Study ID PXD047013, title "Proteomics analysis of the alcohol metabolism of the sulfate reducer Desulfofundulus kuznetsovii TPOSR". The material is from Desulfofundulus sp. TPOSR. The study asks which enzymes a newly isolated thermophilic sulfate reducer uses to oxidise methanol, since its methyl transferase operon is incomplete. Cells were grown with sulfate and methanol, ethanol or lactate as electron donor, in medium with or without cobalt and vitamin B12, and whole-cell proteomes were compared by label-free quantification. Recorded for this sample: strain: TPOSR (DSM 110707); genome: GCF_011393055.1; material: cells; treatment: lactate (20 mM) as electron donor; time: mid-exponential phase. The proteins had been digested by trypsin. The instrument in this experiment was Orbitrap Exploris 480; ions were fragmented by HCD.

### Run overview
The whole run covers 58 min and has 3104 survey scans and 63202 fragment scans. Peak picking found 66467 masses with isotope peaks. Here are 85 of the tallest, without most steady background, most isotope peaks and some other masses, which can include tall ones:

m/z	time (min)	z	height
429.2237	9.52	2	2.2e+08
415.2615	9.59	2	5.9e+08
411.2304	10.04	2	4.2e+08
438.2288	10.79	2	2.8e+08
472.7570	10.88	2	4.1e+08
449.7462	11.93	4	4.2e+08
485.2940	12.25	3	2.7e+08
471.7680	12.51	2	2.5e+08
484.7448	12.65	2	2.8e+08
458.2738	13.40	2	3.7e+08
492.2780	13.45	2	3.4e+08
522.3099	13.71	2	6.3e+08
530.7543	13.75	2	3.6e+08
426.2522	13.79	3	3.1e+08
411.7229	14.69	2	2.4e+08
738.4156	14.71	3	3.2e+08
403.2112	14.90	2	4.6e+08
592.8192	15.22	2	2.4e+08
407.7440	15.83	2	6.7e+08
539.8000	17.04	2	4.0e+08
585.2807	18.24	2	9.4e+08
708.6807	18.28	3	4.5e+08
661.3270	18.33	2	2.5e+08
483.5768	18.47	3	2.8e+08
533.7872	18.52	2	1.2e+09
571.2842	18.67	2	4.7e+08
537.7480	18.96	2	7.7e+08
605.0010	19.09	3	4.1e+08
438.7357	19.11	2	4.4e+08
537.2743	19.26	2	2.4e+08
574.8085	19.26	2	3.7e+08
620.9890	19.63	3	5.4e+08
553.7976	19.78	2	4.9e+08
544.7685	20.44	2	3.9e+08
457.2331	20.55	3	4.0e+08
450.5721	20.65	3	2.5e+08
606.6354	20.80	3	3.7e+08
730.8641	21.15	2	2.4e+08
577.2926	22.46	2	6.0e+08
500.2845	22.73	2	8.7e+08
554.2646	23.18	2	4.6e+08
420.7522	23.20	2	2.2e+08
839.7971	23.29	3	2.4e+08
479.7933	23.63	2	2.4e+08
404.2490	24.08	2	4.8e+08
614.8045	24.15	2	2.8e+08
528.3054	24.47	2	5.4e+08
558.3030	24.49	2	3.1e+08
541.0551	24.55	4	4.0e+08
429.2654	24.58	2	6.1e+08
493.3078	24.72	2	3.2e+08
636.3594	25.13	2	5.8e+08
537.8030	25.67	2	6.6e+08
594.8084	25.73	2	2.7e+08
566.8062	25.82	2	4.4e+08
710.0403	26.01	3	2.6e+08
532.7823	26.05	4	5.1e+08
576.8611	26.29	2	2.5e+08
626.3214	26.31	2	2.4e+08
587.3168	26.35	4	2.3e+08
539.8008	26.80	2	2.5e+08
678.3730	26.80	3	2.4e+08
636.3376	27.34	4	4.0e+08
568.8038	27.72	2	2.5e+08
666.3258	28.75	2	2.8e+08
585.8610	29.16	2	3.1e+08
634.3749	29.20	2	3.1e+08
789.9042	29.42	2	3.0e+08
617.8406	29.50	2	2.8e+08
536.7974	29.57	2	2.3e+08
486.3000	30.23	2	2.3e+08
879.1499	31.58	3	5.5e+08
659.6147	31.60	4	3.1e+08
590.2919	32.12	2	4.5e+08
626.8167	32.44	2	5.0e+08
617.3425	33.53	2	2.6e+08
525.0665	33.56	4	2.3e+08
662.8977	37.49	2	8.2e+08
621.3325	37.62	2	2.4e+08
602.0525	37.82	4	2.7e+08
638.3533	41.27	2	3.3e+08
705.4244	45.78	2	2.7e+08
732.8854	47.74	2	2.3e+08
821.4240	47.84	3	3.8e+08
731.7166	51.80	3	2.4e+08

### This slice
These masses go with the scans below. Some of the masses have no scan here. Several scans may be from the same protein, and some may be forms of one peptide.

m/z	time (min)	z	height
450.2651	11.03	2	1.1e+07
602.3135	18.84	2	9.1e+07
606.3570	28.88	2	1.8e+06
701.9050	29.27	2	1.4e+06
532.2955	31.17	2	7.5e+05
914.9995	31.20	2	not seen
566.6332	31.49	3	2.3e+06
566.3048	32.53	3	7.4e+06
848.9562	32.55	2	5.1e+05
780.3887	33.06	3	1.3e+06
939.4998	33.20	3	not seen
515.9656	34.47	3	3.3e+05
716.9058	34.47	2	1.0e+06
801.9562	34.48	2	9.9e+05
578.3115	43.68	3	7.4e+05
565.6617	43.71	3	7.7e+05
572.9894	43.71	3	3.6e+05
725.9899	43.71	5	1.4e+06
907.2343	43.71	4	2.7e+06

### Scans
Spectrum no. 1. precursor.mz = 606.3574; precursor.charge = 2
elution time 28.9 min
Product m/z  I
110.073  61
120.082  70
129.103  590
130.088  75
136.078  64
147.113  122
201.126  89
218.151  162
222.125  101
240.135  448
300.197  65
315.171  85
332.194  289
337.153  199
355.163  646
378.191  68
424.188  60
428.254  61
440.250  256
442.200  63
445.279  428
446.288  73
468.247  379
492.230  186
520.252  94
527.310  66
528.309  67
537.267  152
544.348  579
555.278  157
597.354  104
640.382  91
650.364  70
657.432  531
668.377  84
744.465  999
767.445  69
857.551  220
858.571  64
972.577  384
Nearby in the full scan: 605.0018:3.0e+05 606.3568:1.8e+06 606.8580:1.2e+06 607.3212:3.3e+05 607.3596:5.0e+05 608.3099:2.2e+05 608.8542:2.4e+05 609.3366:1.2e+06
What each peak is: {"147.11": "y1", "218.15": "y2", "332.19": "y3", "445.28": "y4", "544.35": "y5", "657.43": "y6", "744.47": "y7", "857.55": "y8", "972.58": "y9", "240.14": "b2", "355.16": "b3", "468.25": "b4", "555.28": "b5", "129.10": "y1-18", "130.09": "y1-17", "201.13": "y2-17", "315.17": "y3-17", "428.25": "y4-17", "222.13": "b2-18", "337.15": "b3-18", "537.27": "b5-18", "440.25": "a4", "597.35": "p-18^2+"}
Potential peptides: {"(-17.03)-QKDLSIVLNAK": "99%"}
Protein: Putative ABC transport system substrate-binding protein (SAMN02745219_02680, A0A1M6JRJ3, Desulfofundulus thermosubterraneus)

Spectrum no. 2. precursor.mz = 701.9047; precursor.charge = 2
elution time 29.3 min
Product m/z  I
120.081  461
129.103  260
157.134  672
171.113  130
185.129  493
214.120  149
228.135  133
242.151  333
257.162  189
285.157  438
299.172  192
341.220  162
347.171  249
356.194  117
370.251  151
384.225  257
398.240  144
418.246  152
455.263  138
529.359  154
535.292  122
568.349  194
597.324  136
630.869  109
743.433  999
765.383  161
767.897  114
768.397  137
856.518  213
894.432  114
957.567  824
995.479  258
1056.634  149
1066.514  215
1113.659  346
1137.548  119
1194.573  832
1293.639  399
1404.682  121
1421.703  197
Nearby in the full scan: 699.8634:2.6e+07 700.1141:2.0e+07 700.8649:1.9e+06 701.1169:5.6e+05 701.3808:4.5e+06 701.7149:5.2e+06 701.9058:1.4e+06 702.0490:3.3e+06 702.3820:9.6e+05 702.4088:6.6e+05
What each peak is: {"743.43": "y6", "856.52": "y7", "957.57": "y8", "1056.63": "y9", "1113.66": "y10", "630.87": "y11^2+", "347.17": "b4", "129.10": "y1-18", "597.32": "internal-PEELK", "120.08": "Imm-F"}
Potential peptides: {"AAFGVTIPEELKK": "99%"}
Protein: Putative ABC transport system substrate-binding protein (SAMN02745219_02680, A0A1M6JRJ3, Desulfofundulus thermosubterraneus)

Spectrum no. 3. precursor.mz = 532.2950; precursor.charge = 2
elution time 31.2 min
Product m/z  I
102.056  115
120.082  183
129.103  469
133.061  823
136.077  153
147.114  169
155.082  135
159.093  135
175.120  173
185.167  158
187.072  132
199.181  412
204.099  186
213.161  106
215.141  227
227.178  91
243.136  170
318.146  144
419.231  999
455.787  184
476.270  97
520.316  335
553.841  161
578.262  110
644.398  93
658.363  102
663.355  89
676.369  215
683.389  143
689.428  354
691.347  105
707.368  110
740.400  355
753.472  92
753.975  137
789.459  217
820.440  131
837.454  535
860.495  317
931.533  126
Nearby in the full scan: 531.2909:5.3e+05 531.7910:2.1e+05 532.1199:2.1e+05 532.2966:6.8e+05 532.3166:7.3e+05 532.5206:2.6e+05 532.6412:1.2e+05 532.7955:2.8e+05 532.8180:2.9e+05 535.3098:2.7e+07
What each peak is: {"133.06": "y1", "204.10": "y2", "676.37": "b6", "789.46": "b7", "860.50": "b8", "931.53": "b9", "187.07": "y2-17", "658.36": "b6-18", "102.06": "Imm-E", "120.08": "Imm-F"}
Potential peptides: {"KGFLETLAAN": "85%"}
Protein: Putative ABC transport system substrate-binding protein (SAMN02745219_02680, A0A1M6JRJ3, Desulfofundulus thermosubterraneus)

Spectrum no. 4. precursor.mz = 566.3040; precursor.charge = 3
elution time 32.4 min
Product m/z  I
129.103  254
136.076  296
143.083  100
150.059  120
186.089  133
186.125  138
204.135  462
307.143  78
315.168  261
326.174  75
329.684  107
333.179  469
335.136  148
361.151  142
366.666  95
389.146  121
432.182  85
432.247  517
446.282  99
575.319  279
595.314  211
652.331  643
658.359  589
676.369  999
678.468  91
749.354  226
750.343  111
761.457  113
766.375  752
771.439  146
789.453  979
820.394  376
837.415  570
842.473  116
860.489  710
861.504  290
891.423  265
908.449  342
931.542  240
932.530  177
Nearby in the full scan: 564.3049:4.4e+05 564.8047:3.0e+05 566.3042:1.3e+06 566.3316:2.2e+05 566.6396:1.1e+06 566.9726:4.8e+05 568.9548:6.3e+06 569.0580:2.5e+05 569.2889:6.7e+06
Against scan 3, this peptide measures about 633.31 Da heavier. Shared peaks include scan 3's b6, b7, b8 and b9. Shifted by that mass: scan 3's y1 to 766.38 (y7 here), y2 to 837.42 (y8 here).
What each peak is: {"204.14": "y2", "333.18": "y3", "432.25": "y4", "595.31": "y5", "652.33": "y6", "766.38": "y7", "837.42": "y8", "908.45": "y9", "186.13": "b2", "446.28": "b4", "575.32": "b5", "676.37": "b6", "789.45": "b7", "860.49": "b8", "931.54": "b9", "129.10": "y1-18", "315.17": "y3-18", "749.35": "y7-17", "820.39": "y8-17", "891.42": "y9-17", "658.36": "b6-18", "329.68": "b6-18^2+", "771.44": "b7-18", "842.47": "b8-18", "761.46": "a7", "143.08": "internal-AA", "186.09": "internal-AN", "335.14": "internal-NGY", "136.08": "Imm-Y"}
Potential peptides: {"KGFLETLAANGYVEGK": "99%"}
Protein: Putative ABC transport system substrate-binding protein (SAMN02745219_02680, A0A1M6JRJ3, Desulfofundulus thermosubterraneus)

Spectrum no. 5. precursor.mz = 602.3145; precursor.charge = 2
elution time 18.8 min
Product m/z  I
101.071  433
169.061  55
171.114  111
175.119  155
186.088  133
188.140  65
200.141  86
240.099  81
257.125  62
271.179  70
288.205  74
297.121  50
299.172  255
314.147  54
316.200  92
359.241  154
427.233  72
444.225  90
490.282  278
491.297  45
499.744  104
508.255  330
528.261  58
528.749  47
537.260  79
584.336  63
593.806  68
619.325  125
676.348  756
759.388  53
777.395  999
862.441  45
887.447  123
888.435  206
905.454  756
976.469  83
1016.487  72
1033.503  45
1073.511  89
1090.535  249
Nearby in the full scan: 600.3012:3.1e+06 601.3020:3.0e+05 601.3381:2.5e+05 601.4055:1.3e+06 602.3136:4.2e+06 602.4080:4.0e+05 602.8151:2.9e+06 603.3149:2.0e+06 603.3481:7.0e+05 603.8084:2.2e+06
What each peak is: {"175.12": "y1", "288.21": "y2", "359.24": "y3", "490.28": "y4", "619.33": "y5", "676.35": "y6", "777.40": "y7", "905.45": "y8", "1090.54": "y10", "171.11": "b2", "299.17": "b3", "427.23": "b4", "759.39": "y7-18", "887.45": "y8-18", "888.44": "y8-17", "444.23": "y8-18^2+", "1016.49": "y9-17", "508.26": "y9-18^2+", "1073.51": "y10-17", "537.26": "y10-17^2+", "271.18": "a3", "593.81": "p-17^2+", "186.09": "internal-GQ", "257.13": "internal-QQ", "314.15": "internal-GQQ", "101.07": "Imm-Q"}
Potential peptides: {"LGQQTGEMALR": "99%"}
Protein: Putative ABC transport system substrate-binding protein (SAMN02745219_02680, A0A1M6JRJ3, Desulfofundulus thermosubterraneus)

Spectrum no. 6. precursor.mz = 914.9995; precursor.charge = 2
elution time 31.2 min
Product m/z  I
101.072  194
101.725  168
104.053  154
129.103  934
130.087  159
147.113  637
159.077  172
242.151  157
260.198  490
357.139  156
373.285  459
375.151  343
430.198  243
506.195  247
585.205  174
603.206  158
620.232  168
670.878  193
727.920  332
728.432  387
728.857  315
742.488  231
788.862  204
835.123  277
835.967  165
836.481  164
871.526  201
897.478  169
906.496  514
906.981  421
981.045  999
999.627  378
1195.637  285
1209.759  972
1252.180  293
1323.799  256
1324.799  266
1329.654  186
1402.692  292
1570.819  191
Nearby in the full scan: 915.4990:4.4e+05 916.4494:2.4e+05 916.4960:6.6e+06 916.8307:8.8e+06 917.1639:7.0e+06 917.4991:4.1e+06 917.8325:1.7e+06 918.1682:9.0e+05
What each peak is: {"147.11": "y1", "260.20": "y2", "373.29": "y3", "742.49": "y6", "871.53": "y7", "999.63": "y8", "1209.76": "y10", "1323.80": "y11", "727.92": "y12^2+", "835.97": "y14^2+", "159.08": "b2", "375.15": "b4", "506.20": "b5", "620.23": "b6", "728.86": "b13^2+", "129.10": "y1-18", "130.09": "y1-17", "357.14": "b4-18", "603.21": "b6-17", "906.50": "p-17^2+", "242.15": "internal-QL", "101.07": "Imm-Q", "104.05": "Imm-M", "1324.80": "y11 13C"}
Potential peptides: {"GTTDMNPIKEQLQLLK": "99%"}
Protein: Putative ABC transport system substrate-binding protein (SAMN02745219_02680, A0A1M6JRJ3, Desulfofundulus thermosubterraneus)

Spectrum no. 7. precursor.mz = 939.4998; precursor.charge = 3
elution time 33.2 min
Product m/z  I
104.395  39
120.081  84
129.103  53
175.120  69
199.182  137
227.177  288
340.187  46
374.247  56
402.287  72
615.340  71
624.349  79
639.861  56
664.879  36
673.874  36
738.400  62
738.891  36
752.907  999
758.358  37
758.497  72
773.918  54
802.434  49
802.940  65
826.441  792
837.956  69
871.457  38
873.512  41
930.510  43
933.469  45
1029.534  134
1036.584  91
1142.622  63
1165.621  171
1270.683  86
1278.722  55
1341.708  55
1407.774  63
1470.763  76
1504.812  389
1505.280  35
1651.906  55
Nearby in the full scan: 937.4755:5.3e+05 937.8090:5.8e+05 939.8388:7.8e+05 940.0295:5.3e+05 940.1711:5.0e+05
What each peak is: {"758.36": "y6", "871.46": "y7", "1029.53": "y9", "1142.62": "y10", "1270.68": "y12", "1341.71": "y13", "1470.76": "y14", "624.35": "b12^2+", "673.87": "b13^2+", "738.40": "b14^2+", "773.92": "b15^2+", "802.43": "b16^2+", "837.96": "b17^2+", "129.10": "y1-18", "615.34": "b12-18^2+", "664.88": "b13-18^2+", "802.94": "b16^2+ 13C"}
Potential peptides: {"HKLPVIAGESNTVEAGALGTIGIDYYK": "90%"}
Protein: Putative ABC transport system substrate-binding protein (SAMN02745219_02680, A0A1M6JRJ3, Desulfofundulus thermosubterraneus)

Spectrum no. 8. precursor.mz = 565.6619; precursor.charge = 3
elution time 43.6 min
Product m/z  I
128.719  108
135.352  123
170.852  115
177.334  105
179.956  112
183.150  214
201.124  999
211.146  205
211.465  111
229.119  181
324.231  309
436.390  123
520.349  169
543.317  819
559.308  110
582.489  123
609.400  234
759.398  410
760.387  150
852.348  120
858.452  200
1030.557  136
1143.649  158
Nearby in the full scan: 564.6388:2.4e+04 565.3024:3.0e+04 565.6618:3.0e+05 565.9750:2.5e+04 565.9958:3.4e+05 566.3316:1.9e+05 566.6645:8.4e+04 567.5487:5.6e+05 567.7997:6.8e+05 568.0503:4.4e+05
What each peak is: {"543.32": "y5", "759.40": "y7", "858.45": "y8", "1030.56": "y10", "1143.65": "y11", "229.12": "b2", "201.12": "a2", "183.15": "internal-IP-28", "211.15": "internal-IP", "324.23": "internal-IPI", "609.40": "internal-PILITA"}
Potential peptides: {"DIPILITAVTDPVEAK": "90%"}
Protein: Putative ABC transport system substrate-binding protein (SAMN02745219_02680, A0A1M6JRJ3, Desulfofundulus thermosubterraneus)

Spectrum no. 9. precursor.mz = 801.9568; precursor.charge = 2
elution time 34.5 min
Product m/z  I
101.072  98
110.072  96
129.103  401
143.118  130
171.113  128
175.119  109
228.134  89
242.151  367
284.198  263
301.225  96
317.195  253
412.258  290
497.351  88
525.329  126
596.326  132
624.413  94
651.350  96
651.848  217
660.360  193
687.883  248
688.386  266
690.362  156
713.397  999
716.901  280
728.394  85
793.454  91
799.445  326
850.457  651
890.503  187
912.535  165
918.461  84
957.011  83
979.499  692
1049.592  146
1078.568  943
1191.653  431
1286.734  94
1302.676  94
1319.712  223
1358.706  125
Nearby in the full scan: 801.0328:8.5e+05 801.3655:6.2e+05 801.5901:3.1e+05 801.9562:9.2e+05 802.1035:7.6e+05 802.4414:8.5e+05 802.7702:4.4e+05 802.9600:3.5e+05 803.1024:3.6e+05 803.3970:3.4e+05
What each peak is: {"175.12": "y1", "317.20": "y3", "713.40": "y7", "850.46": "y8", "979.50": "y9", "1078.57": "y10", "1191.65": "y11", "596.33": "y11^2+", "1319.71": "y12", "660.36": "y12^2+", "716.90": "y13^2+", "171.11": "b2", "284.20": "b3", "412.26": "b4", "624.41": "b6", "1302.68": "y12-17", "651.35": "y12-18^2+", "651.85": "y12-17^2+", "143.12": "a2", "242.15": "internal-IQ", "101.07": "Imm-Q", "110.07": "Imm-H"}
Potential peptides: {"GIIQIVEHPALDAAR": "99%"}
Protein: Putative ABC transport system substrate-binding protein (SAMN02745219_02680, A0A1M6JRJ3, Desulfofundulus thermosubterraneus)

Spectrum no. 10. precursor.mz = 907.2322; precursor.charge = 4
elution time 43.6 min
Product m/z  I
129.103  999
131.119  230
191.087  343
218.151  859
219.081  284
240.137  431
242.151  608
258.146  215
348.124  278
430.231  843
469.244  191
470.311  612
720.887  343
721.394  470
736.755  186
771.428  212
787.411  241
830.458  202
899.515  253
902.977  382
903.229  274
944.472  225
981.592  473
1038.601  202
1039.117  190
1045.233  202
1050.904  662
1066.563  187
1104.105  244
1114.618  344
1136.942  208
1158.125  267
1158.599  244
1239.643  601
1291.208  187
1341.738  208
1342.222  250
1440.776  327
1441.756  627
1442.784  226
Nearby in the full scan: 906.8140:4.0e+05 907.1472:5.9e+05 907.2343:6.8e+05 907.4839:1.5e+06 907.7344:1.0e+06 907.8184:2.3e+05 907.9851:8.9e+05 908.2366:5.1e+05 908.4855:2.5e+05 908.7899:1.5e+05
What each peak is: {"218.15": "y2", "430.23": "y4", "771.43": "y7", "899.52": "y8", "981.59": "y17^2+", "1038.60": "y18^2+", "1291.21": "y23^2+", "1341.74": "y24^2+", "1050.90": "y29^3+", "219.08": "b2", "348.12": "b3", "129.10": "y1-18", "191.09": "a2", "902.98": "p-17^4+", "240.14": "internal-VTG-18", "258.15": "internal-VTG", "469.24": "internal-PGTNV", "903.23": "p-17^4+ 13C"}
Potential peptides: {"SMEKPGTNVTGTTDMNPIKEQLQLLKELVPDAK": "90%"}
Protein: Putative ABC transport system substrate-binding protein (SAMN02745219_02680, A0A1M6JRJ3, Desulfofundulus thermosubterraneus)

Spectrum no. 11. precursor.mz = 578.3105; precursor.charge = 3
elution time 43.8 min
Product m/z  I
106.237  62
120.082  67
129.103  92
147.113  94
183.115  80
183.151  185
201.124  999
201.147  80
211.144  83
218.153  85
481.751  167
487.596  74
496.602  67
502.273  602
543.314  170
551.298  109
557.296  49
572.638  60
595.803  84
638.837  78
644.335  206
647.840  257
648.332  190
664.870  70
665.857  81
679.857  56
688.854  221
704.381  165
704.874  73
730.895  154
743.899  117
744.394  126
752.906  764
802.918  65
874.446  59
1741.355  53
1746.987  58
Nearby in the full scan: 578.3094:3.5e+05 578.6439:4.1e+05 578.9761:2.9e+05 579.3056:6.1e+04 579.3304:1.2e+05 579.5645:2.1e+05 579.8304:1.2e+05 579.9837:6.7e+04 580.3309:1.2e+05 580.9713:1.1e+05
What each peak is: {"147.11": "y1", "218.15": "y2", "543.31": "y5", "647.84": "y12^2+", "704.38": "y13^2+", "752.91": "y14^2+", "502.27": "y14^3+", "129.10": "y1-18", "638.84": "y12-18^2+", "743.90": "y14-18^2+", "744.39": "y14-17^2+", "201.12": "a2", "572.64": "p-17^3+", "183.15": "internal-IP-28", "211.14": "internal-IP"}
Potential peptides: {"DIPILITAVTDPVEAK with a calcium ion in place of two protons (+37.947 Da) (unlocalised)": "40%"}
Protein: Putative ABC transport system substrate-binding protein (SAMN02745219_02680, A0A1M6JRJ3, Desulfofundulus thermosubterraneus), if the peptide is right

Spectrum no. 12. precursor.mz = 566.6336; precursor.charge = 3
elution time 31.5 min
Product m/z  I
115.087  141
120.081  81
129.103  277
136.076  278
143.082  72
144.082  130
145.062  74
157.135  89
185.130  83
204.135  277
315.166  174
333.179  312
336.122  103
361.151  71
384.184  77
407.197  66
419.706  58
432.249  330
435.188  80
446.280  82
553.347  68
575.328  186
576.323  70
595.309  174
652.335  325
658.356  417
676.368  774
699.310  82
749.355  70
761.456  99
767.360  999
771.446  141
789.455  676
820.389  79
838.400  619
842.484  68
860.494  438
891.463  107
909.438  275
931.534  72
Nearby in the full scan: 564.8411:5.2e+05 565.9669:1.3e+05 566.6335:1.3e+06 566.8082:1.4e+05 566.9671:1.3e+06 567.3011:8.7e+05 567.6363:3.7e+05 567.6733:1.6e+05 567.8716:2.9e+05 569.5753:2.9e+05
Relative to scan 4, the neutral mass is about 0.99 Da heavier. Recurring here: scan 4's b7, b8, b9, y2, y3, y4, y5 and y6. Moved by the same mass: scan 4's y7 to 767.36, y8 to 838.40, y9 to 909.44.
What each peak is: {"204.14": "y2", "333.18": "y3", "432.25": "y4", "595.31": "y5", "652.34": "y6", "767.36": "y7", "384.18": "y7^2+", "838.40": "y8", "419.71": "y8^2+", "909.44": "y9", "446.28": "b4", "575.33": "b5", "676.37": "b6", "789.46": "b7", "860.49": "b8", "931.53": "b9", "129.10": "y1-18", "315.17": "y3-18", "749.36": "y7-18", "820.39": "y8-18", "658.36": "b6-18", "771.45": "b7-18", "842.48": "b8-18", "761.46": "a7", "115.09": "internal-AA-28", "143.08": "internal-AA", "157.14": "internal-LA-28", "185.13": "internal-LA", "336.12": "internal-N(+0.98)GY", "435.19": "internal-N(+0.98)GYV", "120.08": "Imm-F", "136.08": "Imm-Y"}
Potential peptides: {"KGFLETLAAN(+0.98)GYVEGK": "99%"}
Protein: Putative ABC transport system substrate-binding protein (SAMN02745219_02680, A0A1M6JRJ3, Desulfofundulus thermosubterraneus)

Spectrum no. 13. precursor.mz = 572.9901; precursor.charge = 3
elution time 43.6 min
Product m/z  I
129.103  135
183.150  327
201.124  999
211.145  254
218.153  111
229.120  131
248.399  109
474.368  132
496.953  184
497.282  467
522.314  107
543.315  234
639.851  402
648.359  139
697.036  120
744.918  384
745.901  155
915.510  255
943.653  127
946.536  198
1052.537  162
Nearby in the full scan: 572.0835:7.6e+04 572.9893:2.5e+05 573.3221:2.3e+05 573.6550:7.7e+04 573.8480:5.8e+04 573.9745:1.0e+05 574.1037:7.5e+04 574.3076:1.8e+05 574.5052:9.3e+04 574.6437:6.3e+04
What each peak is: {"218.15": "y2", "543.32": "y5", "1052.54": "y10", "639.85": "y12^2+", "744.92": "y14^2+", "496.95": "y14^3+", "229.12": "b2", "129.10": "y1-18", "201.12": "a2", "183.15": "internal-IP-28", "211.15": "internal-IP"}
Potential peptides: {"DIPILITAVTDPVEAK and a sodium ion in place of a proton (+21.982 Da), position not fixed by the fragments": "40%"}
Protein: Putative ABC transport system substrate-binding protein (SAMN02745219_02680, A0A1M6JRJ3, Desulfofundulus thermosubterraneus), if the peptide is right

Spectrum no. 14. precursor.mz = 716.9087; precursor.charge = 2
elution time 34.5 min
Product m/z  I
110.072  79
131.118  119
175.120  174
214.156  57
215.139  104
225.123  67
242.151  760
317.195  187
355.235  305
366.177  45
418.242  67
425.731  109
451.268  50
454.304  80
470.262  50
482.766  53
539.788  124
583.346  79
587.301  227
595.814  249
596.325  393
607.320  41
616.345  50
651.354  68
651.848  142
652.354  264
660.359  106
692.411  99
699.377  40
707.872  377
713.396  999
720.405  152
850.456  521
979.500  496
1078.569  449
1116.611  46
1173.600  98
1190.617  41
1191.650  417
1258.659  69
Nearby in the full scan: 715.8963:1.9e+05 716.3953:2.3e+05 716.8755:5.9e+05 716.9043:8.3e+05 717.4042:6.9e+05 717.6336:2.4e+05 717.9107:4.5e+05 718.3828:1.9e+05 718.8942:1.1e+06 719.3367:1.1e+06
Against scan 9, the neutral mass is about 170.10 Da lighter. The two peak together, so the shorter may have broken off the longer in the ion source. Shared peaks include that scan's y3, y7, y8, y9, y10, y11, y11^2+ and y12^2+.
What each peak is: {"175.12": "y1", "317.20": "y3", "616.35": "y6", "713.40": "y7", "850.46": "y8", "425.73": "y8^2+", "979.50": "y9", "1078.57": "y10", "539.79": "y10^2+", "1191.65": "y11", "596.33": "y11^2+", "660.36": "y12^2+", "242.15": "b2", "355.24": "b3", "454.30": "b4", "583.35": "b5", "720.41": "b6", "1116.61": "b10", "651.35": "y12-18^2+", "651.85": "y12-17^2+", "225.12": "b2-17", "214.16": "a2", "692.41": "a6", "366.18": "internal-VEH", "470.26": "internal-QIVE", "110.07": "Imm-H"}
Potential peptides: {"IQIVEHPALDAAR": "90%"}
Protein: Putative ABC transport system substrate-binding protein (SAMN02745219_02680, A0A1M6JRJ3, Desulfofundulus thermosubterraneus)

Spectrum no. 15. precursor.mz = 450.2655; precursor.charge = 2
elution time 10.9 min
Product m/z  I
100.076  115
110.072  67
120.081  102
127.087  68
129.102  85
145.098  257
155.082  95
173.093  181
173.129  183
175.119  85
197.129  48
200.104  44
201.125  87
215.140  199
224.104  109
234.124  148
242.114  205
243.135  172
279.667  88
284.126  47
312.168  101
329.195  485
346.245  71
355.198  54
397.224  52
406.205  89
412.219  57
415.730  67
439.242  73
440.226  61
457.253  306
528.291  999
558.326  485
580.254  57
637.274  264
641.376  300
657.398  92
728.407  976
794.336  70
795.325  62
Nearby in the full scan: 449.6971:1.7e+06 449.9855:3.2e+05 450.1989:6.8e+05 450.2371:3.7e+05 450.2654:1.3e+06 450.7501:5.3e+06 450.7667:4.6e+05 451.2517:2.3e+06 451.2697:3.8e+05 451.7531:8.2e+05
What each peak is: {"346.25": "y3", "558.33": "y5", "279.67": "y5^2+", "657.40": "y6", "243.14": "b2", "129.10": "y1-18", "215.14": "a2", "284.13": "internal-PDA", "412.22": "internal-PDAK"}
Potential peptides: {"ELVPDAKK": "90%"}
Protein: Putative ABC transport system substrate-binding protein (SAMN02745219_02680, A0A1M6JRJ3, Desulfofundulus thermosubterraneus)

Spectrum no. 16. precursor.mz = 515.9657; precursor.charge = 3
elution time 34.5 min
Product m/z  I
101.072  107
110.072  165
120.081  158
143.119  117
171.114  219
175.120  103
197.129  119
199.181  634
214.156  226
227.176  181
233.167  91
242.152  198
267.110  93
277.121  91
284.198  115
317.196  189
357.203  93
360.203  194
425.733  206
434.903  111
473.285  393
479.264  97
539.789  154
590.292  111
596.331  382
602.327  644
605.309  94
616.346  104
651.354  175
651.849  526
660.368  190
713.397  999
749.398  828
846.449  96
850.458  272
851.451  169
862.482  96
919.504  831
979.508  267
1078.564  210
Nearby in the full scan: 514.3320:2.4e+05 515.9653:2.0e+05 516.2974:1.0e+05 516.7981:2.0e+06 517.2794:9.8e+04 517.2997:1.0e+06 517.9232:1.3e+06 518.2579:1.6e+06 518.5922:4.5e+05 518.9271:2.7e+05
Compared with scan 9, this peptide measures about 57.02 Da lighter. The two peak together, so the shorter may have broken off the longer in the ion source. The peaks in common include that scan's y1, y3, y7, y8, y9, y10 and y11^2+. Shifted by that mass: scan 9's b3 to 227.18 (b2 here).
What each peak is: {"175.12": "y1", "317.20": "y3", "616.35": "y6", "713.40": "y7", "357.20": "y7^2+", "850.46": "y8", "425.73": "y8^2+", "979.51": "y9", "1078.56": "y10", "539.79": "y10^2+", "596.33": "y11^2+", "227.18": "b2", "651.35": "y12-18^2+", "651.85": "y12-17^2+", "199.18": "a2", "214.16": "internal-IQ-28", "242.15": "internal-IQ", "267.11": "internal-EH", "479.26": "internal-IVEH", "101.07": "Imm-Q", "110.07": "Imm-H"}
Potential peptides: {"IIQIVEHPALDAAR": "99%"}
Protein: Putative ABC transport system substrate-binding protein (SAMN02745219_02680, A0A1M6JRJ3, Desulfofundulus thermosubterraneus)

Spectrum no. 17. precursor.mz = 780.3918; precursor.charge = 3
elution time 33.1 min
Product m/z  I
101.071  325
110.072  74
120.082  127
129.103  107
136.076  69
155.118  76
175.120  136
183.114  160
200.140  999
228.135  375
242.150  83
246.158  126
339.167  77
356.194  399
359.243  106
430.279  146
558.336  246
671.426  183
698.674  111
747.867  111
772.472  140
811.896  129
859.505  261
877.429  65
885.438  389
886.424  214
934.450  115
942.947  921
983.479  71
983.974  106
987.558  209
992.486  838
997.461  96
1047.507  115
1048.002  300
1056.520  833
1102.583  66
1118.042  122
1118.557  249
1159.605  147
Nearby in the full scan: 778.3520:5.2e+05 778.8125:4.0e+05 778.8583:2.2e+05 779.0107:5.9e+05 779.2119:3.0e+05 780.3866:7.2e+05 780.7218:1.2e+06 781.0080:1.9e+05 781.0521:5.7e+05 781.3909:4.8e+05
What each peak is: nothing assigned
Potential peptides: no confident match

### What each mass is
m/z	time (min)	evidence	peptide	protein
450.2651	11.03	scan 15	ELVPDAKK	Putative ABC transport system substrate-binding protein (A0A1M6JRJ3)
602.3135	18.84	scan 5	LGQQTGEMALR	Putative ABC transport system substrate-binding protein (A0A1M6JRJ3)
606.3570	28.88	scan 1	(-17.03)-QKDLSIVLNAK	Putative ABC transport system substrate-binding protein (A0A1M6JRJ3)
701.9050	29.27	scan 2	AAFGVTIPEELKK	Putative ABC transport system substrate-binding protein (A0A1M6JRJ3)
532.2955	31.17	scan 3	KGFLETLAAN	Putative ABC transport system substrate-binding protein (A0A1M6JRJ3)
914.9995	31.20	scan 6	GTTDMNPIKEQLQLLK	Putative ABC transport system substrate-binding protein (A0A1M6JRJ3)
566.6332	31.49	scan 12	KGFLETLAAN(+0.98)GYVEGK	Putative ABC transport system substrate-binding protein (A0A1M6JRJ3)
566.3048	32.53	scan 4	KGFLETLAANGYVEGK	Putative ABC transport system substrate-binding protein (A0A1M6JRJ3)
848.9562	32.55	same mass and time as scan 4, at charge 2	KGFLETLAANGYVEGK	Putative ABC transport system substrate-binding protein (A0A1M6JRJ3)
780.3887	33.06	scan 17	not assigned	-
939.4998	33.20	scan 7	HKLPVIAGESNTVEAGALGTIGIDYYK	Putative ABC transport system substrate-binding protein (A0A1M6JRJ3)
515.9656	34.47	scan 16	IIQIVEHPALDAAR	Putative ABC transport system substrate-binding protein (A0A1M6JRJ3)
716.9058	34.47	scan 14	IQIVEHPALDAAR	Putative ABC transport system substrate-binding protein (A0A1M6JRJ3)
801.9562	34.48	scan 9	GIIQIVEHPALDAAR	Putative ABC transport system substrate-binding protein (A0A1M6JRJ3)
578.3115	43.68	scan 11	DIPILITAVTDPVEAK with a calcium ion in place of two protons (+37.947 Da); the site is not settled (only a guess)	Putative ABC transport system substrate-binding protein (A0A1M6JRJ3), if the peptide is right
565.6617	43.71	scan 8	DIPILITAVTDPVEAK	Putative ABC transport system substrate-binding protein (A0A1M6JRJ3)
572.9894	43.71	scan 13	DIPILITAVTDPVEAK with a sodium ion in place of a proton (+21.982 Da); the site is not settled (only a guess)	Putative ABC transport system substrate-binding protein (A0A1M6JRJ3), if the peptide is right
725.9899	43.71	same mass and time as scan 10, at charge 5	SMEKPGTNVTGTTDMNPIKEQLQLLKELVPDAK	Putative ABC transport system substrate-binding protein (A0A1M6JRJ3)
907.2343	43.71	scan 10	SMEKPGTNVTGTTDMNPIKEQLQLLKELVPDAK	Putative ABC transport system substrate-binding protein (A0A1M6JRJ3)

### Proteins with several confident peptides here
- Scans 1, 2, 3, 4, 5, 6, 7, 8, 9, 10, 12, 14, 15 and 16: 13 peptides of Putative ABC transport system substrate-binding protein (SAMN02745219_02680, A0A1M6JRJ3, Desulfofundulus thermosubterraneus). These scans cover residues 39-69, 117-132, 136-169, 246-283, 298-308 and 311-323 of its 330 residues. Scans 11 and 13 may belong here too.